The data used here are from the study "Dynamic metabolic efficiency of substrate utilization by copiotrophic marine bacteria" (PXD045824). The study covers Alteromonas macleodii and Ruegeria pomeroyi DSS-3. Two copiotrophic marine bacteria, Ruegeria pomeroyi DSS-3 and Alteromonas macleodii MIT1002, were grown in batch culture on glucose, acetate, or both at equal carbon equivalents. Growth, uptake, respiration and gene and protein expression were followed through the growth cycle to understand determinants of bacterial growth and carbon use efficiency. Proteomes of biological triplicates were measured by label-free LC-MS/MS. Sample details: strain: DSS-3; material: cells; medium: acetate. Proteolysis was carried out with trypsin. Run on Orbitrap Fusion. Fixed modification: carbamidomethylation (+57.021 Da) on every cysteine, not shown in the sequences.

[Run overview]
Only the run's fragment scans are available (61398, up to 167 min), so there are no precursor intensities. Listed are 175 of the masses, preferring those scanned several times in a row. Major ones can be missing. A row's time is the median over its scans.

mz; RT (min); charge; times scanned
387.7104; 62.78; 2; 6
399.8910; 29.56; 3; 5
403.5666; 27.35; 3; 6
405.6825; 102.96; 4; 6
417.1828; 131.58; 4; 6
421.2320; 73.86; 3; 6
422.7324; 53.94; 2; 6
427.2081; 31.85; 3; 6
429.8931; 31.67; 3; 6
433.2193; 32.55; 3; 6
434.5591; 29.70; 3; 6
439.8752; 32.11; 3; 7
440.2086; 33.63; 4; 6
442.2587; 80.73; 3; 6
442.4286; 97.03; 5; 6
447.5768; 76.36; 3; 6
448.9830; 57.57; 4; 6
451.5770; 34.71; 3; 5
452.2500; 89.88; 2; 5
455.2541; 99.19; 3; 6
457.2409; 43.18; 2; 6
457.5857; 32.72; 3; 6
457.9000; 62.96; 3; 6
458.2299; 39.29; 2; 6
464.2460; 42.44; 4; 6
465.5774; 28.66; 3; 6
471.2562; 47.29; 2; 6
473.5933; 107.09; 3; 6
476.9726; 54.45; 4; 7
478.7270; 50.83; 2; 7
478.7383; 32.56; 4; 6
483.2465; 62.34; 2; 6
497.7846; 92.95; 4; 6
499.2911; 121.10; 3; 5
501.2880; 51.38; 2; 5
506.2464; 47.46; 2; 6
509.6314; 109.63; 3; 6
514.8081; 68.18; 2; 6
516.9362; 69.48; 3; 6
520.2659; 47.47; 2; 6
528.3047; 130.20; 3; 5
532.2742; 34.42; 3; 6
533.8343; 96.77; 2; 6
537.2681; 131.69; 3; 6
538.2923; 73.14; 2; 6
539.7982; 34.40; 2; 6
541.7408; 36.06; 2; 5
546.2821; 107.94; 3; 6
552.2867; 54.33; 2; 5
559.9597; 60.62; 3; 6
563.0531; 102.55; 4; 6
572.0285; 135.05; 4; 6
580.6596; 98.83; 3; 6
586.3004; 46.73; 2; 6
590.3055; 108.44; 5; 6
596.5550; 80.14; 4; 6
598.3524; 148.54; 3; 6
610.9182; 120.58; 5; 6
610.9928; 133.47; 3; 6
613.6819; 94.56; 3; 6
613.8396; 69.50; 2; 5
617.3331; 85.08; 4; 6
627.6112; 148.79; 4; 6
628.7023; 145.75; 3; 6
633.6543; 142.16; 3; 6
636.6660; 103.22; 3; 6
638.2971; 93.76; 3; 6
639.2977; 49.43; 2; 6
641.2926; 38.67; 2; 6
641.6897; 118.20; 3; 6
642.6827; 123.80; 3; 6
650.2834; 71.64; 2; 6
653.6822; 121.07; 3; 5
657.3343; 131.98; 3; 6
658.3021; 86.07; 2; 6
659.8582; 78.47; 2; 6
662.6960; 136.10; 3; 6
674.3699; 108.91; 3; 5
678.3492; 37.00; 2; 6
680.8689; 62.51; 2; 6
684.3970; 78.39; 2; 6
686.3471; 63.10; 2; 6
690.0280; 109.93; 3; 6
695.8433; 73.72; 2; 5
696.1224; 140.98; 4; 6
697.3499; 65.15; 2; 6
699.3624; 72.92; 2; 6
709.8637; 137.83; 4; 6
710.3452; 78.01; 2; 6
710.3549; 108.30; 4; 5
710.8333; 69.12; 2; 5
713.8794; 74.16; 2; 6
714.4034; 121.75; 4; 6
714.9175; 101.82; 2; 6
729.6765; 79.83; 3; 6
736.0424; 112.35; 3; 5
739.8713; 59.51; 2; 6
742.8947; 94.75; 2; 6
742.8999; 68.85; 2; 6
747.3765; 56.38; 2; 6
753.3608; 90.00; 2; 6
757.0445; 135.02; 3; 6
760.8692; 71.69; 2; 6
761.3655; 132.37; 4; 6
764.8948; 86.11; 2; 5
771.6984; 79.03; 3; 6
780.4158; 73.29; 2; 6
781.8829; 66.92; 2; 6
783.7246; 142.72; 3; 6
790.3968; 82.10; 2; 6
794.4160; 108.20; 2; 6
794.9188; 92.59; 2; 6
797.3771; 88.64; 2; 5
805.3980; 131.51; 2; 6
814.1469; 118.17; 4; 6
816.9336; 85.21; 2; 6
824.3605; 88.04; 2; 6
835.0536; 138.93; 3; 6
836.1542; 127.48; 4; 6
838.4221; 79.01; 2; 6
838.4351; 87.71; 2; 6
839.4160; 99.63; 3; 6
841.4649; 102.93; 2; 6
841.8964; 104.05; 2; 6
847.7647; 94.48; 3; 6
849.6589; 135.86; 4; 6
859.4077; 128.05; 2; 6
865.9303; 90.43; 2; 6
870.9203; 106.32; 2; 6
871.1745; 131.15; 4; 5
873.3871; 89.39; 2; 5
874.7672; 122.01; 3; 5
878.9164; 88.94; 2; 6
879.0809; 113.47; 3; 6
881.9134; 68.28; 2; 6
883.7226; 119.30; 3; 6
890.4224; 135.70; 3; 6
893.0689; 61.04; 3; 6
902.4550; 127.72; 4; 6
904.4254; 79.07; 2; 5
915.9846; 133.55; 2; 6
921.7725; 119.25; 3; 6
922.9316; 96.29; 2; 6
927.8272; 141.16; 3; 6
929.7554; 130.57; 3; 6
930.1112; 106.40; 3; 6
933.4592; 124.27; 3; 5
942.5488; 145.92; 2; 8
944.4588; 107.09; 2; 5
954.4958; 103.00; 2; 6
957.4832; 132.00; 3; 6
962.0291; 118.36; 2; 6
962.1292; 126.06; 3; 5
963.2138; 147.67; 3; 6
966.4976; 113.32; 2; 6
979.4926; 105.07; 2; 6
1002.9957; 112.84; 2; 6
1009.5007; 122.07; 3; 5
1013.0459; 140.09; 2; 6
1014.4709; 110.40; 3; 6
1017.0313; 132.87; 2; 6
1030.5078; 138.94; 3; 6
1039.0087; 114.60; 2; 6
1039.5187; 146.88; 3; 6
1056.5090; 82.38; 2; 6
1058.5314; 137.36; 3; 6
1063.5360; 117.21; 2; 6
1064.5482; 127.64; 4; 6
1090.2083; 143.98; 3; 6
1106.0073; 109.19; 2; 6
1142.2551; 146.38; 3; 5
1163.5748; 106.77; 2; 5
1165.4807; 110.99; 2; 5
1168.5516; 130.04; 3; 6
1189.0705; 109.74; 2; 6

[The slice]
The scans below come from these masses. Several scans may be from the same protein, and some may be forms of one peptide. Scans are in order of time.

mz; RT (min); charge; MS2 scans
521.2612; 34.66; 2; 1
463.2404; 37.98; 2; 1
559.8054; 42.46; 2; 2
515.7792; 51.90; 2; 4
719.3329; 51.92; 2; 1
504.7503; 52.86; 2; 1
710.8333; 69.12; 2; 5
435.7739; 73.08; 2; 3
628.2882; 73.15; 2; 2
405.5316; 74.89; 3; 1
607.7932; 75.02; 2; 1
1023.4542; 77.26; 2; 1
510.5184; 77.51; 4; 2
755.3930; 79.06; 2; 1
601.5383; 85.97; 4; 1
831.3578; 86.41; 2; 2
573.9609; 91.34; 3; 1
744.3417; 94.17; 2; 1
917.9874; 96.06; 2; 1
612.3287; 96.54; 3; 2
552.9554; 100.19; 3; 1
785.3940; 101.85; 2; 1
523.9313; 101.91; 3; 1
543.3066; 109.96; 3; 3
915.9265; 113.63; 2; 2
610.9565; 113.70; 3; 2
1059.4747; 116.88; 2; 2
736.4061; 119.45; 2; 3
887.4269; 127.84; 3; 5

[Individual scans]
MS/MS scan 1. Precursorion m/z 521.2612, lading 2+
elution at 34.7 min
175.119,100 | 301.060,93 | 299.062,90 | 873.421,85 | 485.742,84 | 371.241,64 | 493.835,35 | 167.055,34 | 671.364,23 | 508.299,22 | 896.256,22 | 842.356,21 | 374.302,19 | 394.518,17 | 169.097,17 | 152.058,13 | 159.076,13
Proposed peptide: APSDYHPVR
Confidence: very high, 99%
Close rivals: n/a
Protein: Penicillin-binding protein 1A (mrca, Q5LQA6)
Fragment assignments: 169.097 = b(2) | 175.119 = y(1) | 371.241 = y(3) | 485.742 = y(8) 2+ | 508.299 = y(4) | 671.364 = y(5) | 873.421 = y(7)

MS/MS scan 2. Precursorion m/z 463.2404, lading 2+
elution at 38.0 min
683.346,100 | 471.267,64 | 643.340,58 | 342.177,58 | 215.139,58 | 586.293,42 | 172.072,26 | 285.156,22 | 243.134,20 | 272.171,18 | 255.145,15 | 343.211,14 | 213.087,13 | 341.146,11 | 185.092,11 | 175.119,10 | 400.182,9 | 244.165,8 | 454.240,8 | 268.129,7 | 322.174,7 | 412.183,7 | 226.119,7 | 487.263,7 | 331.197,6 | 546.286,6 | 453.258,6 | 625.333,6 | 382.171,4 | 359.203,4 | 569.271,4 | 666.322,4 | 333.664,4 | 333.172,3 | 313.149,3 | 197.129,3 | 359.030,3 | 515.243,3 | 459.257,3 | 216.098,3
Proposed peptide: LEPDQAPR
Confidence: very high, 99%
Close rivals: n/a
Protein: Penicillin-binding protein 1A (mrca, Q5LQA6)
Fragment assignments: 175.119 = y(1) | 185.092 = PD-CO internal | 213.087 = PD internal | 215.139 = a(2) | 243.134 = b(2) | 255.145 = y(2)-NH3 | 272.171 = y(2) | 322.174 = b(3)-H2O | 333.172 = y(6)-H2O 2+ | 333.664 = y(6)-NH3 2+ | 341.146 = PDQ internal | 342.177 = y(6) 2+ | 343.211 = y(3) | 412.183 = PDQA internal | 453.258 = y(4)-H2O | 471.267 = y(4) | 569.271 = y(5)-NH3 | 586.293 = y(5) | 666.322 = y(6)-NH3 | 683.346 = y(6)

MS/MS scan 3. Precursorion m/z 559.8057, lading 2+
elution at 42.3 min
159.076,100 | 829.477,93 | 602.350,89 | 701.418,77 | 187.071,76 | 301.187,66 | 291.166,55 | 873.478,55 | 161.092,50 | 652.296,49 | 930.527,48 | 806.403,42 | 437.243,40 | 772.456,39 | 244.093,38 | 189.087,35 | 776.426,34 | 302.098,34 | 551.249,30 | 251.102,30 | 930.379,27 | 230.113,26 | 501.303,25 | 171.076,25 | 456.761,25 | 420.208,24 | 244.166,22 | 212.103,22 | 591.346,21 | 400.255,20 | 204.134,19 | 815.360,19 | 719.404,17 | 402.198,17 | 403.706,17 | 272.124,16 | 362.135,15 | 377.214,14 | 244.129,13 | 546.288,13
Proposed peptide: TSTGAVTTVGPK
Confidence: very high, 99%
Close rivals: n/a
Protein: Penicillin-binding protein 1A (mrca, Q5LQA6)
Fragment assignments: 159.076 = TG internal | 161.092 = a(2) | 171.076 = b(2)-H2O | 189.087 = b(2) | 212.103 = TGA-H2O internal | 230.113 = TGA internal | 244.166 = y(2) | 272.124 = b(3)-H2O | 301.187 = y(3) | 400.255 = y(4) | 456.761 = y(10)-H2O 2+ | 501.303 = y(5) | 602.350 = y(6) | 701.418 = y(7) | 772.456 = y(8) | 829.477 = y(9) | 930.527 = y(10)
Another precursor seems to contribute: GEDYTMESGK [z=2] - 187.071 = b(2) | 204.134 = y(2) | 291.166 = y(3) | 302.098 = b(3) | 420.208 = y(4) | 551.249 = y(5) | 652.296 = y(6) | 815.360 = y(7)

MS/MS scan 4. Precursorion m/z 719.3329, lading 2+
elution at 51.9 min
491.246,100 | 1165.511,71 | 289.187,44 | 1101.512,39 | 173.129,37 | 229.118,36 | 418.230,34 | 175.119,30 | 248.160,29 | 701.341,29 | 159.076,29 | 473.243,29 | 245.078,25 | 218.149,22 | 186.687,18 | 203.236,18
Proposed peptide: ASIDEEM(ox)QVEAAK with an M+1 precursor
Confidence: high, 90%
Close rivals: n/a
Protein: Penicillin-binding protein 1A (mrca, Q5LQA6)
Fragment assignments: 159.076 = b(2) | 218.149 = y(2) | 289.187 = y(3) | 418.230 = y(4) | 1101.512 = y(10)-CH4SO | 1165.511 = y(10)

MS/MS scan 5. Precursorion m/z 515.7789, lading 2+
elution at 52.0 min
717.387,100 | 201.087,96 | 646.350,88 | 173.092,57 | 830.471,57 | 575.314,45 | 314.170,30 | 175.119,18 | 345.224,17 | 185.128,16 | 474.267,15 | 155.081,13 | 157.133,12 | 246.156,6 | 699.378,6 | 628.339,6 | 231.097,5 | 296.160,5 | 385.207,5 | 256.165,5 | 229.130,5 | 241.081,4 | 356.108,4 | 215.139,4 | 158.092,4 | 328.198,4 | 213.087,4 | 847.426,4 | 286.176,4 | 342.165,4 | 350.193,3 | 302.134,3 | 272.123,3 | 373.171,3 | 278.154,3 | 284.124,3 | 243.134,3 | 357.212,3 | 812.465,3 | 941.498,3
Proposed peptide: AELAATEVAR
Confidence: very high, 99%
Close rivals: n/a
Protein: Penicillin-binding protein 1A (mrca, Q5LQA6)
Fragment assignments: 157.133 = LA-CO internal | 158.092 = y(1)-NH3 | 173.092 = a(2) | 175.119 = y(1) | 185.128 = LA internal | 201.087 = b(2) | 213.087 = TE-H2O internal | 215.139 = EL-CO internal | 229.130 = y(2)-NH3 | 231.097 = TE internal | 243.134 = EL internal | 246.156 = y(2) | 256.165 = LAA internal | 284.124 = ATE-H2O internal | 286.176 = a(3) | 296.160 = b(3)-H2O | 302.134 = ATE internal | 314.170 = b(3) | 328.198 = y(3)-NH3 | 345.224 = y(3) | 350.193 = y(7)-H2O 2+ | 357.212 = a(4) | 373.171 = AATE internal | 385.207 = b(4) | 474.267 = y(4) | 575.314 = y(5) | 628.339 = y(6)-H2O | 646.350 = y(6) | 699.378 = y(7)-H2O | 717.387 = y(7) | 812.465 = y(8)-H2O | 830.471 = y(8) | 941.498 = y(9)-H2O

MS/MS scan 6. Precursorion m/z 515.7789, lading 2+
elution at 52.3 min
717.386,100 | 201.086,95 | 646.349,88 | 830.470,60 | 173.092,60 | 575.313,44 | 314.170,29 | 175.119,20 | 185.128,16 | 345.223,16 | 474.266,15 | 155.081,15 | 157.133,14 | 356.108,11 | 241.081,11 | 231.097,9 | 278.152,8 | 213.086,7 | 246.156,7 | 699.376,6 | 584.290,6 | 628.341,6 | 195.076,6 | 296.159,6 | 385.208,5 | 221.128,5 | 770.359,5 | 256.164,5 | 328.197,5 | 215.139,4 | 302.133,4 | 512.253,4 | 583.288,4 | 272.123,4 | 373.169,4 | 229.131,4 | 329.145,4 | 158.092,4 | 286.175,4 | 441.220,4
Same precursor as scan 5 and at about the same time. Recurring here: that scan's y(1), y(2), y(3), y(4), y(5), y(6), y(7) and y(8).
Proposed peptide: AELAATEVAR
Confidence: very high, 99%
Close rivals: n/a
Protein: Penicillin-binding protein 1A (mrca, Q5LQA6)
Fragment assignments: 157.133 = LA-CO internal | 158.092 = y(1)-NH3 | 173.092 = a(2) | 175.119 = y(1) | 185.128 = LA internal | 201.086 = b(2) | 213.086 = TE-H2O internal | 229.131 = y(2)-NH3 | 231.097 = TE internal | 246.156 = y(2) | 256.164 = LAA internal | 286.175 = a(3) | 296.159 = b(3)-H2O | 302.133 = ATE internal | 314.170 = b(3) | 328.197 = y(3)-NH3 | 345.223 = y(3) | 373.169 = AATE internal | 385.208 = b(4) | 474.266 = y(4) | 575.313 = y(5) | 628.341 = y(6)-H2O | 646.349 = y(6) | 699.376 = y(7)-H2O | 717.386 = y(7) | 830.470 = y(8)

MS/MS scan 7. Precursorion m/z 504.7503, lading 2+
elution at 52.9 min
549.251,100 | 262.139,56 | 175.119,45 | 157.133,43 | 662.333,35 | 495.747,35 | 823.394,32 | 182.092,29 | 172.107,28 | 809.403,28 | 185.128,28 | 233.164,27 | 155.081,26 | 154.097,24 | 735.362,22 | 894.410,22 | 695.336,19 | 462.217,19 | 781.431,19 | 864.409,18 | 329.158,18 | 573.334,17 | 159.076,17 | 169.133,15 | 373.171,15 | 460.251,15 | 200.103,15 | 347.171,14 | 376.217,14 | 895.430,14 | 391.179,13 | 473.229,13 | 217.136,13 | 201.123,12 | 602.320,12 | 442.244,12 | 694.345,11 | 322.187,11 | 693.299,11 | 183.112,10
Proposed peptide: QAFISAEDK
Confidence: high, 90%
Close rivals: n/a
Protein: Penicillin-binding protein 1A (mrca, Q5LQA6)
Fragment assignments: 159.076 = SA internal | 172.107 = a(2) | 182.092 = b(2)-H2O | 183.112 = IS-H2O internal | 200.103 = b(2) | 201.123 = IS internal | 262.139 = y(2) | 329.158 = b(3)-H2O | 347.171 = b(3) | 373.171 = y(3)-H2O | 391.179 = y(3) | 442.244 = b(4)-H2O | 460.251 = b(4) | 462.217 = y(4) | 495.747 = prec-H2O 2+ | 549.251 = y(5) | 662.333 = y(6) | 809.403 = y(7)

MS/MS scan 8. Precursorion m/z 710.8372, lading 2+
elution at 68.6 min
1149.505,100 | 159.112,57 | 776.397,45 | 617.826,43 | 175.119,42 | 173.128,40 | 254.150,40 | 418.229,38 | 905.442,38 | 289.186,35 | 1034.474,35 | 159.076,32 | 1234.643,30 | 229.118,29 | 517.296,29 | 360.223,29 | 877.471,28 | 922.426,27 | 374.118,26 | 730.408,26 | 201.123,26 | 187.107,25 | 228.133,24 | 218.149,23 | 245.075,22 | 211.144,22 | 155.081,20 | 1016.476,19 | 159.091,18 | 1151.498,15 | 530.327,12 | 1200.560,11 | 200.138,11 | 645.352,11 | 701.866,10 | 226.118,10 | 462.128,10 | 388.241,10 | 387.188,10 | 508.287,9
Proposed peptide: ASIDEEMQVEAAK
Confidence: very high, 99%
Close rivals: n/a
Protein: Penicillin-binding protein 1A (mrca, Q5LQA6)
Fragment assignments: 159.076 = b(2) | 200.138 = y(2)-H2O | 201.123 = y(2)-NH3 | 218.149 = y(2) | 228.133 = QV internal | 229.118 = ID internal | 245.075 = DE internal | 254.150 = b(3)-H2O | 289.186 = y(3) | 374.118 = DEE internal | 387.188 = b(4) | 418.229 = y(4) | 517.296 = y(5) | 645.352 = y(6) | 776.397 = y(7) | 905.442 = y(8) | 1016.476 = y(9)-H2O | 1034.474 = y(9) | 1149.505 = y(10)
Another precursor seems to contribute: SVGGDKFAEAVGGVK [z=2] - 187.107 = b(2) | 360.223 = y(4) | 530.327 = y(6) | 730.408 = y(8) | 877.471 = y(9) | 1234.643 = y(13)

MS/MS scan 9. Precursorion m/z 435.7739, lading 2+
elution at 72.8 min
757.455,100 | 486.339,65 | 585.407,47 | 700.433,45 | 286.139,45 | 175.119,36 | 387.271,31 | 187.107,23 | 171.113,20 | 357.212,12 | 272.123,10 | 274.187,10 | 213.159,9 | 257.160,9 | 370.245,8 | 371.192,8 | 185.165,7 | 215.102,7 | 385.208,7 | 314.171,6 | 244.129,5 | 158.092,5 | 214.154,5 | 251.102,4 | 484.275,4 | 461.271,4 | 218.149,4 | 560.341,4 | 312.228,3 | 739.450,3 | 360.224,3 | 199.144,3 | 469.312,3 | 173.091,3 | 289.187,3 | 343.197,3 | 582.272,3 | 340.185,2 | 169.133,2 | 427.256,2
Proposed peptide: LGDVVLVR
Confidence: very high, 99%
Close rivals: n/a
Protein: Penicillin-binding protein 1A (mrca, Q5LQA6)
Fragment assignments: 158.092 = y(1)-NH3 | 171.113 = b(2) | 175.119 = y(1) | 185.165 = VL-CO internal | 187.107 = DV-CO internal | 199.144 = VV internal | 213.159 = VL internal | 215.102 = DV internal | 257.160 = y(2)-NH3 | 272.123 = GDV internal | 274.187 = y(2) | 286.139 = b(3) | 312.228 = VVL internal | 314.171 = DVV internal | 357.212 = a(4) | 370.245 = y(3)-NH3 | 371.192 = GDVV internal | 385.208 = b(4) | 387.271 = y(3) | 427.256 = prec-NH3 2+ | 469.312 = y(4)-NH3 | 484.275 = b(5) | 486.339 = y(4) | 585.407 = y(5) | 700.433 = y(6) | 739.450 = y(7)-H2O | 757.455 = y(7)

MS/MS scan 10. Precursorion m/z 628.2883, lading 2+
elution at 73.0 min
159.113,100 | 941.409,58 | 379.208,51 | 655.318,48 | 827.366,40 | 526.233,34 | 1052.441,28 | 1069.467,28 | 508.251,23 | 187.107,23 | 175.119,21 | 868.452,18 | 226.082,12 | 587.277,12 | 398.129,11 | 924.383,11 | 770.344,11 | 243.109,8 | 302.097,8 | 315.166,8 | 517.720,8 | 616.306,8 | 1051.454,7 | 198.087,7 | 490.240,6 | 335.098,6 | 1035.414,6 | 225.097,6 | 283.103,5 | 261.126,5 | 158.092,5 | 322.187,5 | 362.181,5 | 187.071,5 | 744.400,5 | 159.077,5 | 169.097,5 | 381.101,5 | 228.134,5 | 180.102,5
Proposed peptide: SVQNGDFEGFR
Confidence: very high, 99%
Close rivals: n/a
Protein: Penicillin-binding protein 1A (mrca, Q5LQA6)
Fragment assignments: 158.092 = y(1)-NH3 | 159.077 = EG-CO internal | 159.113 = a(2) | 169.097 = b(2)-H2O | 175.119 = y(1) | 187.071 = EG internal | 187.107 = b(2) | 228.134 = VQ internal | 243.109 = QN internal | 315.166 = b(3) | 322.187 = y(2) | 362.181 = y(3)-NH3 | 379.208 = y(3) | 490.240 = y(4)-H2O | 508.251 = y(4) | 526.233 = y(9)-H2O 2+ | 655.318 = y(5) | 770.344 = y(6) | 827.366 = y(7) | 924.383 = y(8)-NH3 | 941.409 = y(8) | 1051.454 = y(9)-H2O | 1052.441 = y(9)-NH3 | 1069.467 = y(9)

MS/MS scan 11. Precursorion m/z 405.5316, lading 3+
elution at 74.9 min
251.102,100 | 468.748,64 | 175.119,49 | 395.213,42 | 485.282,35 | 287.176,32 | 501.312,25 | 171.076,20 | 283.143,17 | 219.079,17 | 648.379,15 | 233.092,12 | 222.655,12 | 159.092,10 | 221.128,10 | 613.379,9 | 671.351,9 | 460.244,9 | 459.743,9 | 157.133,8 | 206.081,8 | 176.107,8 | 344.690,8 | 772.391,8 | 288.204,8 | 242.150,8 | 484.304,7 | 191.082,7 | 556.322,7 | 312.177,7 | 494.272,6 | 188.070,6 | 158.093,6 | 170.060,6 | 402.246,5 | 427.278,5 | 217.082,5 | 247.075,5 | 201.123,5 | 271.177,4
Proposed peptide: DYFTDEIRR
Confidence: very high, 99%
Close rivals: n/a
Protein: Penicillin-binding protein 1A (mrca, Q5LQA6)
Fragment assignments: 158.093 = y(1)-NH3 | 175.119 = y(1) | 217.082 = TD internal | 222.655 = y(3) 2+ | 251.102 = a(2) | 287.176 = y(4) 2+ | 344.690 = y(5) 2+ | 395.213 = y(6) 2+ | 427.278 = y(3)-NH3 | 459.743 = y(7)-H2O 2+ | 460.244 = y(7)-H2O 2+ M+1 | 468.748 = y(7) 2+ | 556.322 = y(4)-NH3 | 671.351 = y(5)-NH3 | 772.391 = y(6)-NH3

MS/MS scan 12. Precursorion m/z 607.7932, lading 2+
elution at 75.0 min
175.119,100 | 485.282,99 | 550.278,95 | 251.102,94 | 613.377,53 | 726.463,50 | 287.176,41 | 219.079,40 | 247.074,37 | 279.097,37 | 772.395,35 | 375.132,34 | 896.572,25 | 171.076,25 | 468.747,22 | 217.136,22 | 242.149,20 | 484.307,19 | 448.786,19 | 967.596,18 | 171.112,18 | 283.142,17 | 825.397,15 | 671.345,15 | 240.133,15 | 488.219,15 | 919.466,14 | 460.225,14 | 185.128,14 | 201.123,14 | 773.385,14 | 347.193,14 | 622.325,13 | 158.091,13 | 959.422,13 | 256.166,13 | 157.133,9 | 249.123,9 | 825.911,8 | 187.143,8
Same neutral mass as scan 11, in a different charge state and at about the same time. Shared peaks include scan 11's y(1), y(4) 2+ and y(7) 2+.
Proposed peptide: DYFTDEIRR
Confidence: very high, 99%
Close rivals: n/a
Protein: Penicillin-binding protein 1A (mrca, Q5LQA6)
Fragment assignments: 158.091 = y(1)-NH3 | 175.119 = y(1) | 249.123 = FT internal | 251.102 = a(2) | 279.097 = b(2) | 287.176 = y(4) 2+ | 468.747 = y(7) 2+ | 550.278 = y(8) 2+ | 671.345 = y(5)-NH3 | 772.395 = y(6)-NH3 | 919.466 = y(7)-NH3
Another precursor seems to contribute: DMAGLLKPAAAR [z=2] - 247.074 = b(2) | 375.132 = b(4) | 485.282 = y(5) | 488.219 = b(5) | 613.377 = y(6) | 726.463 = y(7) | 967.596 = y(10)

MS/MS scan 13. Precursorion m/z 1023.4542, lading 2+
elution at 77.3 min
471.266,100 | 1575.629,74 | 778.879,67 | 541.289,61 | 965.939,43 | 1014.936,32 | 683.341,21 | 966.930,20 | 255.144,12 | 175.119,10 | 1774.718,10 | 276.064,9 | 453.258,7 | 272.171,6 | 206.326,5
Compared with scan 2, this peptide measures about 1120.43 Da heavier. The peaks in common include scan 2's y(1), y(2), y(4) and y(6).
Proposed peptide: DCVDCLSDRLEPDQAPR
Confidence: very high, 99%
Close rivals: n/a
Protein: Penicillin-binding protein 1A (mrca, Q5LQA6)
Fragment assignments: 175.119 = y(1) | 255.144 = y(2)-NH3 | 272.171 = y(2) | 276.064 = b(2) | 453.258 = y(4)-H2O | 471.266 = y(4) | 541.289 = y(9) 2+ | 683.341 = y(6) | 778.879 = y(13) 2+ | 965.939 = y(16) 2+ | 1014.936 = prec-NH3 2+ | 1575.629 = b(13) | 1774.718 = b(15)

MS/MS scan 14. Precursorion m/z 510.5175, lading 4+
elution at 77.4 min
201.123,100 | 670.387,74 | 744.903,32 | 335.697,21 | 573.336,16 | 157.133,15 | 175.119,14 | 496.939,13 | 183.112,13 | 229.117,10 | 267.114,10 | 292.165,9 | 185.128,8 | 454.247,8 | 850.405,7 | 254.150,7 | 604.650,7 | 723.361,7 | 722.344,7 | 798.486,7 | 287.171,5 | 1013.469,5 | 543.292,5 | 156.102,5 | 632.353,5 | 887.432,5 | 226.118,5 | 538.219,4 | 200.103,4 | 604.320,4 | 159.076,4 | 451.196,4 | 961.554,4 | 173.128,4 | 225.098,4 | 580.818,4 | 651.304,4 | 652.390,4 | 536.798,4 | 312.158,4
Proposed peptide: DLPSHESLAQYKPPTISR
Confidence: high, 90%
Close rivals: n/a
Protein: Penicillin-binding protein 1A (mrca, Q5LQA6)
Fragment assignments: 157.133 = LA-CO internal | 175.119 = y(1) | 185.128 = LA internal | 200.103 = AQ internal | 201.123 = a(2) | 225.098 = SH internal | 229.117 = b(2) | 287.171 = y(5) 2+ | 292.165 = YK internal | 335.697 = y(6) 2+ | 451.196 = PSHE internal | 536.798 = y(9)-NH3 2+ | 573.336 = y(5) | 580.818 = y(10) 2+ | 604.320 = y(16) 3+ | 604.650 = y(16) 3+ M+1 | 651.304 = PSHESL internal | 670.387 = y(6) | 798.486 = y(7) | 961.554 = y(8)

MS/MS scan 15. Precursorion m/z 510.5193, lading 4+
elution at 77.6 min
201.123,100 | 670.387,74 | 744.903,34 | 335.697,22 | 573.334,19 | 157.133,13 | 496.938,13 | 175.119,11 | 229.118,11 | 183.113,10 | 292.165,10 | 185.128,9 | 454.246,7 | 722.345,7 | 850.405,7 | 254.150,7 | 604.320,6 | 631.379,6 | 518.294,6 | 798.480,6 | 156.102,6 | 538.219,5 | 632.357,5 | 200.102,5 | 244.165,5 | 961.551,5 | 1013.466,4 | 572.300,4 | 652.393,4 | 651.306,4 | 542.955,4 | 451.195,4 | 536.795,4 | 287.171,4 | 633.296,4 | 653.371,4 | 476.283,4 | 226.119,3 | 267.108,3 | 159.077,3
Same precursor as scan 14 and at about the same time. Recurring here: that scan's y(1), y(5), y(5) 2+, y(6), y(6) 2+, y(7), y(8) and y(16) 3+.
Proposed peptide: DLPSHESLAQYKPPTISR
Confidence: high, 90%
Close rivals: n/a
Protein: Penicillin-binding protein 1A (mrca, Q5LQA6)
Fragment assignments: 157.133 = LA-CO internal | 175.119 = y(1) | 185.128 = LA internal | 200.102 = AQ internal | 201.123 = a(2) | 229.118 = b(2) | 267.108 = HE internal | 287.171 = y(5) 2+ | 292.165 = YK internal | 335.697 = y(6) 2+ | 451.195 = PSHE internal | 476.283 = y(4) | 536.795 = y(9)-NH3 2+ | 542.955 = y(14) 3+ | 573.334 = y(5) | 604.320 = y(16) 3+ | 651.306 = PSHESL internal | 670.387 = y(6) | 798.480 = y(7) | 961.551 = y(8)

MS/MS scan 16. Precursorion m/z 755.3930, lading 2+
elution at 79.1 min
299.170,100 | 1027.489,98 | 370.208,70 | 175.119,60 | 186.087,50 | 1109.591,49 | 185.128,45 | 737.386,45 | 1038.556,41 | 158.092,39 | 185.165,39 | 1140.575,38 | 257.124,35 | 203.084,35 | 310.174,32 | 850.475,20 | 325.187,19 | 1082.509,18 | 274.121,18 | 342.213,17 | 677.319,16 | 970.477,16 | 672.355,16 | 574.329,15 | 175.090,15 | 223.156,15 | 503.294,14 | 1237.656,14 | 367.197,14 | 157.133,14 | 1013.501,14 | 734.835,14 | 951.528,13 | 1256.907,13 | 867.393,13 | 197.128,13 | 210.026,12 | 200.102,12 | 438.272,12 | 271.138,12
Proposed peptide: LANALGSEETTLYK
Confidence: high, 90%
Close rivals: n/a
Protein: Penicillin-binding protein 1A (mrca, Q5LQA6)
Fragment assignments: 157.133 = a(2) | 185.128 = b(2) | 257.124 = ANA internal | 299.170 = b(3) | 310.174 = y(2) | 342.213 = a(4) | 370.208 = b(4) | 970.477 = y(8) | 1027.489 = y(9) | 1140.575 = y(10)

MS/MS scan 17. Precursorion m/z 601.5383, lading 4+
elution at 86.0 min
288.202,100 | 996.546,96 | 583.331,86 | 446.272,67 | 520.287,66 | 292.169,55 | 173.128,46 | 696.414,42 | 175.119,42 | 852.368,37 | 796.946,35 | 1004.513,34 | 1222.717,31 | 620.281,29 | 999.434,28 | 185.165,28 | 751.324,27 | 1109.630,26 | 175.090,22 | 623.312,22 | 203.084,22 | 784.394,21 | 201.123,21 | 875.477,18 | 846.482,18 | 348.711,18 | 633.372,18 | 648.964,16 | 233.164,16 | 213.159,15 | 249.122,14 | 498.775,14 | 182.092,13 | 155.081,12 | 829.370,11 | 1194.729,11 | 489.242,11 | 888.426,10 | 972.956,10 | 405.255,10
Proposed peptide: QAFISAEDKNFYTHQGYDLR
Confidence: very low, 30%
Close rivals: QAFISAEDKNFYTHQGYDIR (very low, 30%); something unlisted (low, 40%)
Protein: Penicillin-binding protein 1A (mrca, Q5LQA6), if the peptide is right
Fragment assignments (first sequence): 175.119 = y(1) | 182.092 = b(2)-H2O | 288.202 = y(2) | 623.312 = y(5) | 888.426 = y(7)
Another precursor seems to contribute: IVTRPLSNDILHGITR [z=3] - 213.159 = b(2) | 446.272 = y(4) | 583.331 = y(5) | 696.414 = y(6) | 996.546 = b(9) | 1109.630 = b(10) | 1222.717 = b(11)

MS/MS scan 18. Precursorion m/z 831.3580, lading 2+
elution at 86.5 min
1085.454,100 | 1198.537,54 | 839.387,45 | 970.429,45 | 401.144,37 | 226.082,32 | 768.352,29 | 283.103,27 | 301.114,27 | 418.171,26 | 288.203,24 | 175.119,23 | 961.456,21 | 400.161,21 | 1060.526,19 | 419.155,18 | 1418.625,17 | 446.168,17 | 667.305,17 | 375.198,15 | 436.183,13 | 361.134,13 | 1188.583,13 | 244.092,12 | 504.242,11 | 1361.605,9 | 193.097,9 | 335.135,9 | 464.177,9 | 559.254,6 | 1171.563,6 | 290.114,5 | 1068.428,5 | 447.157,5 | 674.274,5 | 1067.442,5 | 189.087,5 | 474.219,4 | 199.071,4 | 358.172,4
Proposed peptide: ENGYIDMATYEAER
Confidence: very high, 99%
Close rivals: n/a
Protein: Penicillin-binding protein 1A (mrca, Q5LQA6)
Fragment assignments: 175.119 = y(1) | 226.082 = b(2)-H2O | 244.092 = b(2) | 283.103 = b(3)-H2O | 301.114 = b(3) | 335.135 = NGY internal | 358.172 = y(3)-NH3 | 375.198 = y(3) | 436.183 = a(4) | 446.168 = b(4)-H2O | 464.177 = b(4) | 504.242 = y(4) | 559.254 = b(5)-H2O | 667.305 = y(5) | 674.274 = b(6)-H2O | 768.352 = y(6) | 839.387 = y(7) | 970.429 = y(8) | 1067.442 = y(9)-H2O | 1068.428 = y(9)-NH3 | 1085.454 = y(9) | 1198.537 = y(10) | 1361.605 = y(11) | 1418.625 = y(12)
Another precursor seems to contribute: TSGDIQVEGSVEGDIR [z=2] - 189.087 = b(2) | 288.203 = y(2) | 361.134 = b(4) | 474.219 = b(5) | 961.456 = y(9) | 1060.526 = y(10) | 1188.583 = y(11)

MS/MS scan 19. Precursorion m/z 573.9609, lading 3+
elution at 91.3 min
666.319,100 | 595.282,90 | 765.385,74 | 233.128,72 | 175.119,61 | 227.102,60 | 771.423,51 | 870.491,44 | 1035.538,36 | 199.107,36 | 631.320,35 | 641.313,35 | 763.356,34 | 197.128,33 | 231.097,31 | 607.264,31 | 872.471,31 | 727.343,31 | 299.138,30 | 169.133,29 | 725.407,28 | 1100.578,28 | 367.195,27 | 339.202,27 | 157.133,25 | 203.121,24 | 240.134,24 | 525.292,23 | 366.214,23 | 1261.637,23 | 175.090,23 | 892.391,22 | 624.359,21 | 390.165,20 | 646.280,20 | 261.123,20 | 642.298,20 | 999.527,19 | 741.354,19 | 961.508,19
Proposed peptide: LAQEVSMPVVAGYAER
Confidence: high, 90%
Close rivals: n/a
Protein: Penicillin-binding protein 1A (mrca, Q5LQA6)
Fragment assignments: 157.133 = a(2) | 175.119 = y(1) | 261.123 = y(4)-NH3 2+ | 595.282 = y(5) | 631.320 = y(12)-NH3 2+ | 666.319 = y(6) | 741.354 = b(7)-H2O | 765.385 = y(7) | 961.508 = y(9)

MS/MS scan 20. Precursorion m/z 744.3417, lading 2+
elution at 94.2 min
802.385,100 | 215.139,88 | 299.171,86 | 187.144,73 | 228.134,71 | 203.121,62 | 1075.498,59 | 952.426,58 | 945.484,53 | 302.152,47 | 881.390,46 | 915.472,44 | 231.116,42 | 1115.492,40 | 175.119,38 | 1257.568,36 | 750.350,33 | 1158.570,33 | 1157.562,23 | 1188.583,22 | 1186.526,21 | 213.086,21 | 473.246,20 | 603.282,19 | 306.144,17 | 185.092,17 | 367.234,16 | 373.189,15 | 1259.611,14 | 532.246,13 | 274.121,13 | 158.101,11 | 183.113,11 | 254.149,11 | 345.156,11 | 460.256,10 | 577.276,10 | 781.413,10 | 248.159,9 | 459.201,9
Proposed peptide: MVAAYAMFANGGER
Confidence: very high, 99%
Close rivals: n/a
Protein: Penicillin-binding protein 1A (mrca, Q5LQA6)
Fragment assignments: 175.119 = y(1) | 203.121 = a(2) | 231.116 = b(2) | 302.152 = b(3) | 306.144 = AAY internal | 373.189 = b(4) | 532.246 = y(5) | 603.282 = y(6) | 750.350 = y(7) | 881.390 = y(8) | 952.426 = y(9) | 1115.492 = y(10) | 1186.526 = y(11) | 1257.568 = y(12)

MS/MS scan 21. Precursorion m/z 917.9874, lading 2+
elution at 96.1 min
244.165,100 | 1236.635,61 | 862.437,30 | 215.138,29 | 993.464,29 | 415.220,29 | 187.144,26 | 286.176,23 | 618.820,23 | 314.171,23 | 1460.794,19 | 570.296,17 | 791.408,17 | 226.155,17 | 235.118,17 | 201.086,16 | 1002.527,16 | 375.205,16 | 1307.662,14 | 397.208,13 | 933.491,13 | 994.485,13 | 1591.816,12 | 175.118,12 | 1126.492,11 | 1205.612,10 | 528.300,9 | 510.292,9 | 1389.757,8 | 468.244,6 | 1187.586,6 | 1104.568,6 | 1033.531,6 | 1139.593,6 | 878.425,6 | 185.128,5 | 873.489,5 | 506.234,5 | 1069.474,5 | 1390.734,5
Proposed peptide: TLAELAPHEAATLAAMPK
Confidence: very high, 99%
Close rivals: n/a
Protein: Penicillin-binding protein 1A (mrca, Q5LQA6)
Fragment assignments: 185.128 = LA internal | 187.144 = a(2) | 201.086 = AE internal | 215.138 = b(2) | 226.155 = y(2)-H2O | 235.118 = PH internal | 244.165 = y(2) | 286.176 = b(3) | 314.171 = LAE internal | 375.205 = y(3) | 397.208 = b(4)-H2O | 415.220 = b(4) | 506.234 = PHEAA internal | 510.292 = b(5)-H2O | 528.300 = b(5) | 570.296 = y(11) 2+ | 618.820 = y(12) 2+ | 873.489 = y(9) | 1002.527 = y(10) | 1033.531 = b(10) | 1104.568 = b(11) | 1139.593 = y(11) | 1187.586 = b(12)-H2O | 1205.612 = b(12) | 1236.635 = y(12) | 1307.662 = y(13) | 1460.794 = b(15) | 1591.816 = b(16)

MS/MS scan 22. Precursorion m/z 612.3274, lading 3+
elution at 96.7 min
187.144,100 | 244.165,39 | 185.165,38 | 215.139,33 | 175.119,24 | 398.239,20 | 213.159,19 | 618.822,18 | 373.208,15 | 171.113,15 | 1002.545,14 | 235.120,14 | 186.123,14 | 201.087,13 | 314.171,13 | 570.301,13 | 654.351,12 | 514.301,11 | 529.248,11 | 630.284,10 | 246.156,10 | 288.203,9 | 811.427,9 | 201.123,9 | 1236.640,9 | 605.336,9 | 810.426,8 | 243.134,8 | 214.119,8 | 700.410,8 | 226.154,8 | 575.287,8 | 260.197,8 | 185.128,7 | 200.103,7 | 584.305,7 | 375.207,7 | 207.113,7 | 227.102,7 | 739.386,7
The same neutral mass as scan 21, in a different charge state. Shared peaks include scan 21's b(2), y(2), y(3), y(10), y(11) 2+, y(12) and y(12) 2+.
Proposed peptide: TLAELAPHEAATLAAMPK
Confidence: high, 90%
Close rivals: n/a
Protein: Penicillin-binding protein 1A (mrca, Q5LQA6)
Fragment assignments: 185.128 = LA internal | 187.144 = a(2) | 201.087 = AE internal | 215.139 = b(2) | 226.154 = y(2)-H2O | 235.120 = PH internal | 243.134 = EL internal | 244.165 = y(2) | 314.171 = LAE internal | 375.207 = y(3) | 570.301 = y(11) 2+ | 618.822 = y(12) 2+ | 654.351 = y(13) 2+ | 1002.545 = y(10) | 1236.640 = y(12)

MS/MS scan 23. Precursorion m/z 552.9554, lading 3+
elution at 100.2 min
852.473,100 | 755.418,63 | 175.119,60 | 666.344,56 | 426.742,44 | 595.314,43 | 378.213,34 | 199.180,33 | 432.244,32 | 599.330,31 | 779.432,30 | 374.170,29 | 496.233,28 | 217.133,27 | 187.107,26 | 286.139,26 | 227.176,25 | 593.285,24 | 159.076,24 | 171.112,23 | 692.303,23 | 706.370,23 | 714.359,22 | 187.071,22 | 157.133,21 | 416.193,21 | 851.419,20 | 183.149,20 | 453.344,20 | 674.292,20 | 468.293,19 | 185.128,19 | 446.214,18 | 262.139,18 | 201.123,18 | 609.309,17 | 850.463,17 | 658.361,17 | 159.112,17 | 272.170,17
Proposed peptide: FGGGPFEIPPGGHFIK
Confidence: high, 90%
Close rivals: n/a
Protein: Penicillin-binding protein 1A (mrca, Q5LQA6)
Fragment assignments: 374.170 = PFE internal | 378.213 = y(7) 2+ | 416.193 = b(5) | 426.742 = y(8) 2+ | 446.214 = PPGGH internal | 496.233 = PGGHF internal | 593.285 = PPGGHF internal | 609.309 = PGGHFI internal | 658.361 = y(6) | 674.292 = b(7)-H2O | 692.303 = b(7) | 755.418 = y(7) | 852.473 = y(8)

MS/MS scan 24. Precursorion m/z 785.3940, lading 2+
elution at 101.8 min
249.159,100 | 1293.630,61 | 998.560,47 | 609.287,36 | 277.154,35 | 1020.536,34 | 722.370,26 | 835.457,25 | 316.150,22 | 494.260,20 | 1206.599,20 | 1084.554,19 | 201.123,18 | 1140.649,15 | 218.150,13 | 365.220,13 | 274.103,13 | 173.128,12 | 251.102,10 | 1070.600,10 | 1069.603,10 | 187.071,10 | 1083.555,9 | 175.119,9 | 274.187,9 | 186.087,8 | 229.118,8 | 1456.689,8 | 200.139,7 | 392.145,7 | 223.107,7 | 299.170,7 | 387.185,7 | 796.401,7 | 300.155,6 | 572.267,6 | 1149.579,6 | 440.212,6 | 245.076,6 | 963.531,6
Proposed peptide: IYSGEGQLIDEFAK
Confidence: very high, 99%
Close rivals: n/a
Protein: Penicillin-binding protein 1A (mrca, Q5LQA6)
Fragment assignments: 186.087 = GQ internal | 187.071 = GE internal | 200.139 = y(2)-H2O | 201.123 = y(2)-NH3 | 218.150 = y(2) | 223.107 = YS-CO internal | 229.118 = ID internal | 245.076 = DE internal | 249.159 = a(2) | 251.102 = YS internal | 274.103 = SGE internal | 277.154 = b(2) | 299.170 = GQL internal | 365.220 = y(3) | 392.145 = DEF internal | 494.260 = y(4) | 609.287 = y(5) | 722.370 = y(6) | 835.457 = y(7) | 1020.536 = y(9) | 1149.579 = y(10) | 1206.599 = y(11) | 1293.630 = y(12) | 1456.689 = y(13)

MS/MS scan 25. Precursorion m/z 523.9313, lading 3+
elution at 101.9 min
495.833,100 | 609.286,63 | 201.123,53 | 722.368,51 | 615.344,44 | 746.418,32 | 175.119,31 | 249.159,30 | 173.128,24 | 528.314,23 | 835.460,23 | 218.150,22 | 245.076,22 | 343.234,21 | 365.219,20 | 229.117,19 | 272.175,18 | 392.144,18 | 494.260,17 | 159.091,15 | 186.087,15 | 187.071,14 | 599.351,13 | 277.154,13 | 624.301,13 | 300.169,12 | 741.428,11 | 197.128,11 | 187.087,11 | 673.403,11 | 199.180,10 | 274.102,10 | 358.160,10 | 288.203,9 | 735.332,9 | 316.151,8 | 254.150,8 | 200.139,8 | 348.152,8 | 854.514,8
Same neutral mass as scan 24, at another charge and at about the same time. Recurring here: scan 24's b(2), y(2), y(3), y(4), y(5), y(6) and y(7).
Proposed peptide: IYSGEGQLIDEFAK
Confidence: very high, 99%
Close rivals: n/a
Protein: Penicillin-binding protein 1A (mrca, Q5LQA6)
Fragment assignments: 200.139 = y(2)-H2O | 201.123 = y(2)-NH3 | 218.150 = y(2) | 249.159 = a(2) | 274.102 = SGE internal | 277.154 = b(2) | 348.152 = EFA internal | 358.160 = IDE internal | 365.219 = y(3) | 392.144 = DEF internal | 494.260 = y(4) | 609.286 = y(5) | 722.368 = y(6) | 735.332 = b(7) | 835.460 = y(7)

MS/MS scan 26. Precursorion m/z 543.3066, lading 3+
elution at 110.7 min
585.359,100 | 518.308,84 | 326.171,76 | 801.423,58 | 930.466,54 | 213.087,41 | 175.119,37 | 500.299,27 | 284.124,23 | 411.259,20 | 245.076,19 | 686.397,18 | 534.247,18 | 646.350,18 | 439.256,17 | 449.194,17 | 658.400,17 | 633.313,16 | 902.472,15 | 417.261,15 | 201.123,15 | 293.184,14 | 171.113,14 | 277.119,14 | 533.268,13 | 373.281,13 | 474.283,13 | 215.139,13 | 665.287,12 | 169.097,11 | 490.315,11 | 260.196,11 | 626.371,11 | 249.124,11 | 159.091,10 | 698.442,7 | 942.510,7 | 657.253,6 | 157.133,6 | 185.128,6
Proposed peptide: RLFTPADEIPDLIK
Confidence: very high, 99%
Close rivals: n/a
Protein: Penicillin-binding protein 1A (mrca, Q5LQA6)
Fragment assignments: 169.097 = PA internal | 213.087 = PD internal | 245.076 = DE internal | 249.124 = FT internal | 260.196 = y(2) | 284.124 = PAD internal | 293.184 = y(5) 2+ | 326.171 = IPD internal | 373.281 = y(3) | 417.261 = b(3) | 439.256 = IPDL internal | 490.315 = a(4) | 500.299 = b(4)-H2O | 518.308 = b(4) | 585.359 = y(5) | 658.400 = a(6) | 686.397 = b(6) | 698.442 = y(6) | 801.423 = b(7) | 902.472 = a(8) | 930.466 = b(8) | 942.510 = y(8)

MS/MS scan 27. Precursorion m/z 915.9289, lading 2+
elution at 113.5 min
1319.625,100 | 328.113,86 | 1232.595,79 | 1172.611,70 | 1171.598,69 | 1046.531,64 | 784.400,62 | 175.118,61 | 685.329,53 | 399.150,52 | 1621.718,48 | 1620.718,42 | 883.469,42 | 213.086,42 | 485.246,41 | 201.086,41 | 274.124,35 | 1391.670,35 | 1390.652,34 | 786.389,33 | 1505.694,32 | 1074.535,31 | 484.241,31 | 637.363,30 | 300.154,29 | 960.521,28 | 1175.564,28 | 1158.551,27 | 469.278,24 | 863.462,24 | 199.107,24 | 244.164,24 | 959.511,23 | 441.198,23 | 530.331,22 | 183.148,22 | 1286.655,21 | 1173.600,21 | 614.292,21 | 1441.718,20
Proposed peptide: LPDDASGEYVVAEYFR
Confidence: very high, 99%
Close rivals: n/a
Protein: Penicillin-binding protein 1A (mrca, Q5LQA6)
Fragment assignments: 175.118 = y(1) | 183.148 = a(2) | 201.086 = AE internal | 213.086 = PD internal | 300.154 = VAE internal | 328.113 = PDD internal | 399.150 = PDDA internal | 441.198 = b(4) | 485.246 = y(3) | 614.292 = y(4) | 685.329 = y(5) | 784.400 = y(6) | 883.469 = y(7) | 1046.531 = y(8) | 1158.551 = y(9)-NH3 | 1175.564 = y(9) | 1232.595 = y(10) | 1319.625 = y(11) | 1390.652 = y(12) | 1505.694 = y(13) | 1620.718 = y(14) | 1621.718 = y(14) M+1

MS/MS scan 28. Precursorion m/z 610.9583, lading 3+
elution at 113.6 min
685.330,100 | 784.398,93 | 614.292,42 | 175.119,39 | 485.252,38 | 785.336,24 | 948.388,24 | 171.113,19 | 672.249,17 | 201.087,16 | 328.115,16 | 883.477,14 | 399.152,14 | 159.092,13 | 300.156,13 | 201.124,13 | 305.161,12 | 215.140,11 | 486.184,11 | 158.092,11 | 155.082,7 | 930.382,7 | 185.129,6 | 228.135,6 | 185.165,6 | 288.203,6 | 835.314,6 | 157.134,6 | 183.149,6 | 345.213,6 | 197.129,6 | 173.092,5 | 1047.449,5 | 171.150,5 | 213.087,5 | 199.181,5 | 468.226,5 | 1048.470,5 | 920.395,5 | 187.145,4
The same neutral mass as scan 27, in a different charge state and at about the same time. Recurring here: that scan's y(1), y(3), y(4), y(5), y(6) and y(7).
Proposed peptide: LPDDASGEYVVAEYFR
Confidence: high, 90%
Close rivals: n/a
Protein: Penicillin-binding protein 1A (mrca, Q5LQA6)
Fragment assignments: 158.092 = y(1)-NH3 | 171.113 = VA internal | 173.092 = AE-CO internal | 175.119 = y(1) | 183.149 = a(2) | 201.087 = AE internal | 213.087 = PD internal | 300.156 = VAE internal | 305.161 = y(2)-NH3 | 328.115 = PDD internal | 399.152 = PDDA internal | 468.226 = y(3)-NH3 | 485.252 = y(3) | 486.184 = PDDAS internal | 614.292 = y(4) | 685.330 = y(5) | 784.398 = y(6) | 785.336 = b(8) | 883.477 = y(7) | 920.395 = a(9) | 930.382 = b(9)-H2O | 948.388 = b(9) | 1047.449 = b(10)

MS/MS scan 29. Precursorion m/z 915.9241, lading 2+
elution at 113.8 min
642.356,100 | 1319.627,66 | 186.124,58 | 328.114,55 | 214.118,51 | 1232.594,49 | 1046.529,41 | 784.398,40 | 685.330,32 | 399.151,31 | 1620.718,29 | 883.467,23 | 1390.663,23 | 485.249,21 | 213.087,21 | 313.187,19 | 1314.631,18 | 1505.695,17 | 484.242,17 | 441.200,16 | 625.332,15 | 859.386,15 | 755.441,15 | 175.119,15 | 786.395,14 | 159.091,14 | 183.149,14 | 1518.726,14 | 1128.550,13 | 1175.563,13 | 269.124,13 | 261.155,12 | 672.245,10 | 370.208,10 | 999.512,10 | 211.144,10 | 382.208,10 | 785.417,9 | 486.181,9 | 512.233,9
The same precursor as scan 27 and at about the same time. Recurring here: scan 27's y(7), y(8), y(9), y(10), y(11), y(12), y(13) and y(14).
Proposed peptide: LPDDASGEYVVAEYFR
Confidence: high, 90%
Close rivals: n/a
Protein: Penicillin-binding protein 1A (mrca, Q5LQA6)
Fragment assignments: 175.119 = y(1) | 183.149 = a(2) | 211.144 = b(2) | 213.087 = PD internal | 328.114 = PDD internal | 399.151 = PDDA internal | 441.200 = b(4) | 484.242 = a(5) | 485.249 = y(3) | 486.181 = PDDAS internal | 512.233 = b(5) | 685.330 = y(5) | 784.398 = y(6) | 859.386 = y(15) 2+ | 883.467 = y(7) | 1046.529 = y(8) | 1175.563 = y(9) | 1232.594 = y(10) | 1319.627 = y(11) | 1390.663 = y(12) | 1505.695 = y(13) | 1620.718 = y(14)

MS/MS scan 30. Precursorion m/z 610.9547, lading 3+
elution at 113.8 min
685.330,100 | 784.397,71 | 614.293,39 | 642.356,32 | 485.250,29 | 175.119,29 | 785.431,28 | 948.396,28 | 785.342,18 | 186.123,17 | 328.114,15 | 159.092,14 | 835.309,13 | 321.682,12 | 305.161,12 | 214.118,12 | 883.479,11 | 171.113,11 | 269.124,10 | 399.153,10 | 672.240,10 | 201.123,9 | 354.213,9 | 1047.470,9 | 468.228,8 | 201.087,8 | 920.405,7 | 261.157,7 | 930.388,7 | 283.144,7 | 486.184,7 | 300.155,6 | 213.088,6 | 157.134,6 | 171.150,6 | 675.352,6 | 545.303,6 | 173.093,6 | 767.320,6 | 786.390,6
Same neutral mass as scan 27, in a different charge state and at about the same time. Shared peaks include scan 27's y(1), y(3), y(4), y(5), y(6) and y(7).
Proposed peptide: LPDDASGEYVVAEYFR
Confidence: high, 90%
Close rivals: n/a
Protein: Penicillin-binding protein 1A (mrca, Q5LQA6)
Fragment assignments: 171.113 = VA internal | 173.093 = AE-CO internal | 175.119 = y(1) | 201.087 = AE internal | 213.088 = PD internal | 300.155 = VAE internal | 305.161 = y(2)-NH3 | 328.114 = PDD internal | 399.153 = PDDA internal | 468.228 = y(3)-NH3 | 485.250 = y(3) | 486.184 = PDDAS internal | 614.293 = y(4) | 685.330 = y(5) | 767.320 = b(8)-H2O | 784.397 = y(6) | 883.479 = y(7) | 920.405 = a(9) | 930.388 = b(9)-H2O | 948.396 = b(9) | 1047.470 = b(10)

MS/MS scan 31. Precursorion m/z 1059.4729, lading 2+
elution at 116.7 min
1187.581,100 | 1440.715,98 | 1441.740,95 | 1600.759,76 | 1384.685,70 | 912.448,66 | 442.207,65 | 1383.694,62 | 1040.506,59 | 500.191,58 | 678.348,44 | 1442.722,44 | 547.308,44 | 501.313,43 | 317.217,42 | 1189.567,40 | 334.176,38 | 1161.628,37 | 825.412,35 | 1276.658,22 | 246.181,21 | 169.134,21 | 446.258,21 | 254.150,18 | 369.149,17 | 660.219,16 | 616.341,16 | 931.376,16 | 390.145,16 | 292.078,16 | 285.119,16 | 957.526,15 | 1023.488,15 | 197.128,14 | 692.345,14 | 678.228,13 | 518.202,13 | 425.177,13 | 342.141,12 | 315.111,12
Proposed peptide: GASGGGMCGPVFQSFMTEAVK
Confidence: very high, 99%
Close rivals: n/a
Protein: Penicillin-binding protein 1A (mrca, Q5LQA6)
Fragment assignments: 169.134 = PV-CO internal | 197.128 = PV internal | 246.181 = y(2) | 254.150 = GPV internal | 292.078 = MC internal | 315.111 = CGP internal | 317.217 = y(3) | 369.149 = b(6)-H2O | 446.258 = y(4) | 500.191 = b(7)-H2O | 518.202 = b(7) | 547.308 = y(5) | 660.219 = b(8)-H2O | 678.228 = b(8) | 678.348 = y(6) | 692.345 = y(12) 2+ | 825.412 = y(7) | 912.448 = y(8) | 931.376 = b(11) | 1023.488 = y(9)-NH3 | 1040.506 = y(9) | 1187.581 = y(10) | 1383.694 = y(12) | 1440.715 = y(13) | 1600.759 = y(14)

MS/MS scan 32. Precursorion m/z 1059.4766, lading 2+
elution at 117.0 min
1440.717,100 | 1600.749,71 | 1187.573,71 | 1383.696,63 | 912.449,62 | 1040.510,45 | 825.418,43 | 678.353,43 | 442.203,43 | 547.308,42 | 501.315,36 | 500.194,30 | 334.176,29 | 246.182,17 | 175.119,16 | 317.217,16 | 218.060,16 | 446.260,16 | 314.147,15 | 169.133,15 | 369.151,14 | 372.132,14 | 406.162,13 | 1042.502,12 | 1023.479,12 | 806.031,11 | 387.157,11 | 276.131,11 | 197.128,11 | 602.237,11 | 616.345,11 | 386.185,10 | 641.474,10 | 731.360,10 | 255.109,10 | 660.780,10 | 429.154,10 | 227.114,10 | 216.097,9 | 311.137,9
Same precursor as scan 31 and at about the same time. The peaks in common include scan 31's y(6), y(7), y(8), y(9), y(10), y(12), y(13) and y(14).
Proposed peptide: GASGGGMCGPVFQSFMTEAVK
Confidence: very high, 99%
Close rivals: n/a
Protein: Penicillin-binding protein 1A (mrca, Q5LQA6)
Fragment assignments: 169.133 = PV-CO internal | 197.128 = PV internal | 216.097 = b(3) | 218.060 = CG internal | 246.182 = y(2) | 255.109 = b(4)-H2O | 276.131 = FQ internal | 317.217 = y(3) | 369.151 = b(6)-H2O | 387.157 = b(6) | 446.260 = y(4) | 500.194 = b(7)-H2O | 547.308 = y(5) | 678.353 = y(6) | 825.418 = y(7) | 912.449 = y(8) | 1023.479 = y(9)-NH3 | 1040.510 = y(9) | 1187.573 = y(10) | 1383.696 = y(12) | 1440.717 = y(13) | 1600.749 = y(14)

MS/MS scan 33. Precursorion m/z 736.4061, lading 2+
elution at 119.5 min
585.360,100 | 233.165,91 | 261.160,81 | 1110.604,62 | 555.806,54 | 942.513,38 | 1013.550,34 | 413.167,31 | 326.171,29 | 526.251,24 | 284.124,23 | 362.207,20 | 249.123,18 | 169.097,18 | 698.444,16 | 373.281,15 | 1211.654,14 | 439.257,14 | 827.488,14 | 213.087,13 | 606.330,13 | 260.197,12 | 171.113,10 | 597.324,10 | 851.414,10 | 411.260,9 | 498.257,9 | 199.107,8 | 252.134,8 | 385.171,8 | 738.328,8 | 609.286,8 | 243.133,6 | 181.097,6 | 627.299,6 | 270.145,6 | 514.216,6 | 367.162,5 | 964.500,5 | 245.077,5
Against scan 26, this peptide measures about 156.10 Da lighter. Shared peaks include that scan's y(2), y(3), y(5), y(6) and y(8). Shifted by that mass: scan 26's b(3) to 261.160 (b(2) here), b(4) to 362.207 (b(3) here).
Proposed peptide: LFTPADEIPDLIK
Confidence: very high, 99%
Close rivals: n/a
Protein: Penicillin-binding protein 1A (mrca, Q5LQA6)
Fragment assignments: 169.097 = PA internal | 171.113 = TP-CO internal | 181.097 = TP-H2O internal | 199.107 = TP internal | 213.087 = PD internal | 233.165 = a(2) | 243.133 = EI internal | 245.077 = DE internal | 249.123 = FT internal | 252.134 = TPA-H2O internal | 260.197 = y(2) | 261.160 = b(2) | 270.145 = TPA internal | 284.124 = PAD internal | 326.171 = IPD internal | 362.207 = b(3) | 373.281 = y(3) | 385.171 = TPAD internal | 413.167 = PADE internal | 439.257 = IPDL internal | 526.251 = PADEI internal | 555.806 = y(10) 2+ | 585.360 = y(5) | 597.324 = y(11)-H2O 2+ | 606.330 = y(11) 2+ | 698.444 = y(6) | 827.488 = y(7) | 942.513 = y(8) | 1013.550 = y(9) | 1110.604 = y(10) | 1211.654 = y(11)

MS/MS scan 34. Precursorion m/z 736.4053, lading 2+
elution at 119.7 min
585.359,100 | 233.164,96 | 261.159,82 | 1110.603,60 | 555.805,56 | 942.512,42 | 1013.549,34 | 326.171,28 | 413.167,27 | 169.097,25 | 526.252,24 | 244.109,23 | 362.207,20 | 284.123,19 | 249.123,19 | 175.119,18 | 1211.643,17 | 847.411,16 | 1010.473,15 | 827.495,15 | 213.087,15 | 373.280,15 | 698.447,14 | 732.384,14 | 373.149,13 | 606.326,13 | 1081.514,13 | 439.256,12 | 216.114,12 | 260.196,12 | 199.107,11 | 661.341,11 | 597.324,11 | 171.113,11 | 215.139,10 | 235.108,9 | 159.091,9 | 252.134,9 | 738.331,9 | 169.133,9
The same precursor as scan 33 and at about the same time. Shared peaks include scan 33's y(5), y(6), y(8), y(9), y(10), y(10) 2+, y(11) and y(11) 2+.
Proposed peptide: LFTPADEIPDLIK
Confidence: very high, 99%
Close rivals: n/a
Protein: Penicillin-binding protein 1A (mrca, Q5LQA6)
Fragment assignments: 169.097 = PA internal | 171.113 = TP-CO internal | 199.107 = TP internal | 213.087 = PD internal | 233.164 = a(2) | 249.123 = FT internal | 260.196 = y(2) | 261.159 = b(2) | 284.123 = PAD internal | 326.171 = IPD internal | 362.207 = b(3) | 373.280 = y(3) | 413.167 = PADE internal | 439.256 = IPDL internal | 526.252 = PADEI internal | 555.805 = y(10) 2+ | 585.359 = y(5) | 597.324 = y(11)-H2O 2+ | 606.326 = y(11) 2+ | 698.447 = y(6) | 942.512 = y(8) | 1013.549 = y(9) | 1081.514 = b(10)-H2O | 1110.603 = y(10) | 1211.643 = y(11)
Another precursor seems to contribute: GWELYGSPAYAYDAANGIMR [z=3] - 175.119 = y(1) | 244.109 = b(2) | 373.149 = b(3) | 661.341 = y(6) | 732.384 = y(7) | 847.411 = y(8) | 1010.473 = y(9)

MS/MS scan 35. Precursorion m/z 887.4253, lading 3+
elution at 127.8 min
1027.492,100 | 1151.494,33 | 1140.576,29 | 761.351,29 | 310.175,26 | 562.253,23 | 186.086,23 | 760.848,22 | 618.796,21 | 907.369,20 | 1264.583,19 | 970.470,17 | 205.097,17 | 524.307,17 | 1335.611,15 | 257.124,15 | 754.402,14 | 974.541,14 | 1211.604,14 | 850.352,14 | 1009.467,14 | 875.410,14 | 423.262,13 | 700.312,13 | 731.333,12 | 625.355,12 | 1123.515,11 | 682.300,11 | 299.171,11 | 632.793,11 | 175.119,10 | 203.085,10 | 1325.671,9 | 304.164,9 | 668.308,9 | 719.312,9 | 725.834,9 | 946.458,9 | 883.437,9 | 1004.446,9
Compared with scan 16, the neutral mass is about 1150.48 Da heavier. Recurring here: that scan's y(2), y(8), y(9) and y(10). Moved by the same mass: scan 16's b(2) to 1335.611 (b(12) here).
Proposed peptide: FGVYDHMGPFLANALGSEETTLYK
Confidence: very high, 99%
Close rivals: n/a
Protein: Penicillin-binding protein 1A (mrca, Q5LQA6)
Fragment assignments: 186.086 = AN internal | 205.097 = b(2) | 257.124 = ANA internal | 299.171 = LAN internal | 304.164 = b(3) | 310.175 = y(2) | 423.262 = y(3) | 524.307 = y(4) | 625.355 = y(5) | 632.793 = b(11) 2+ | 668.308 = b(12) 2+ | 719.312 = b(6) | 754.402 = y(6) | 760.848 = b(14) 2+ | 761.351 = b(14) 2+ M+1 | 850.352 = b(7) | 883.437 = y(7) | 907.369 = b(8) | 970.470 = y(8) | 1009.467 = y(9)-H2O | 1027.492 = y(9) | 1140.576 = y(10) | 1151.494 = b(10) | 1211.604 = y(11) | 1264.583 = b(11) | 1325.671 = y(12) | 1335.611 = b(12)

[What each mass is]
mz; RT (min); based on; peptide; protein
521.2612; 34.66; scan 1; APSDYHPVR; mrca
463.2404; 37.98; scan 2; LEPDQAPR; mrca
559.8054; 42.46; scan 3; TSTGAVTTVGPK; mrca
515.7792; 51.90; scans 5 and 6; AELAATEVAR; mrca
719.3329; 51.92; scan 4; ASIDEEM(ox)QVEAAK with an M+1 precursor; mrca
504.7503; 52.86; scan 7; QAFISAEDK; mrca
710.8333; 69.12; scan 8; ASIDEEMQVEAAK; mrca
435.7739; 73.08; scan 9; LGDVVLVR; mrca
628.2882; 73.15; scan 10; SVQNGDFEGFR; mrca
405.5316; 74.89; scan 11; DYFTDEIRR; mrca
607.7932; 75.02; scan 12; DYFTDEIRR; mrca
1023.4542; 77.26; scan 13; DCVDCLSDRLEPDQAPR; mrca
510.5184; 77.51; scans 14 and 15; DLPSHESLAQYKPPTISR; mrca
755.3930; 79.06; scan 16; LANALGSEETTLYK; mrca
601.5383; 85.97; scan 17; QAFISAEDKNFYTHQGYDLR (only a guess); mrca, if the peptide is right
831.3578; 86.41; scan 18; ENGYIDMATYEAER; mrca
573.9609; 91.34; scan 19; LAQEVSMPVVAGYAER; mrca
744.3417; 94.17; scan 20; MVAAYAMFANGGER; mrca
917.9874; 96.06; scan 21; TLAELAPHEAATLAAMPK; mrca
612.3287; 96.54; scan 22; TLAELAPHEAATLAAMPK; mrca
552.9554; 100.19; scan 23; FGGGPFEIPPGGHFIK; mrca
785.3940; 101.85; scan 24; IYSGEGQLIDEFAK; mrca
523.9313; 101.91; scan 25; IYSGEGQLIDEFAK; mrca
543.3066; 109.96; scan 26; RLFTPADEIPDLIK; mrca
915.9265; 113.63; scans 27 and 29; LPDDASGEYVVAEYFR; mrca
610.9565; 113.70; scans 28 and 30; LPDDASGEYVVAEYFR; mrca
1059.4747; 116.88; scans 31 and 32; GASGGGMCGPVFQSFMTEAVK; mrca
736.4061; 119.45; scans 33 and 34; LFTPADEIPDLIK; mrca
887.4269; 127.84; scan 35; FGVYDHMGPFLANALGSEETTLYK; mrca

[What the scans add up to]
- Scans 1, 2, 3, 4, 5, 6, 7, 8, 9, 10, 11, 12, 13, 14, 15, 16, 18, 19, 20, 21, 22, 23, 24, 25, 26, 27, 28, 29, 30, 31, 32, 33, 34 and 35: 23 peptides of Penicillin-binding protein 1A (mrca, Q5LQA6). These scans cover residues 37-68, 71-93, 193-219, 237-250, 256-266, 273-281, 301-313, 349-358, 410-417, 536-589, 613-629, 708-728, 730-745, 754-769 and 805-816 of its 828 residues. Scan 17 may belong here too.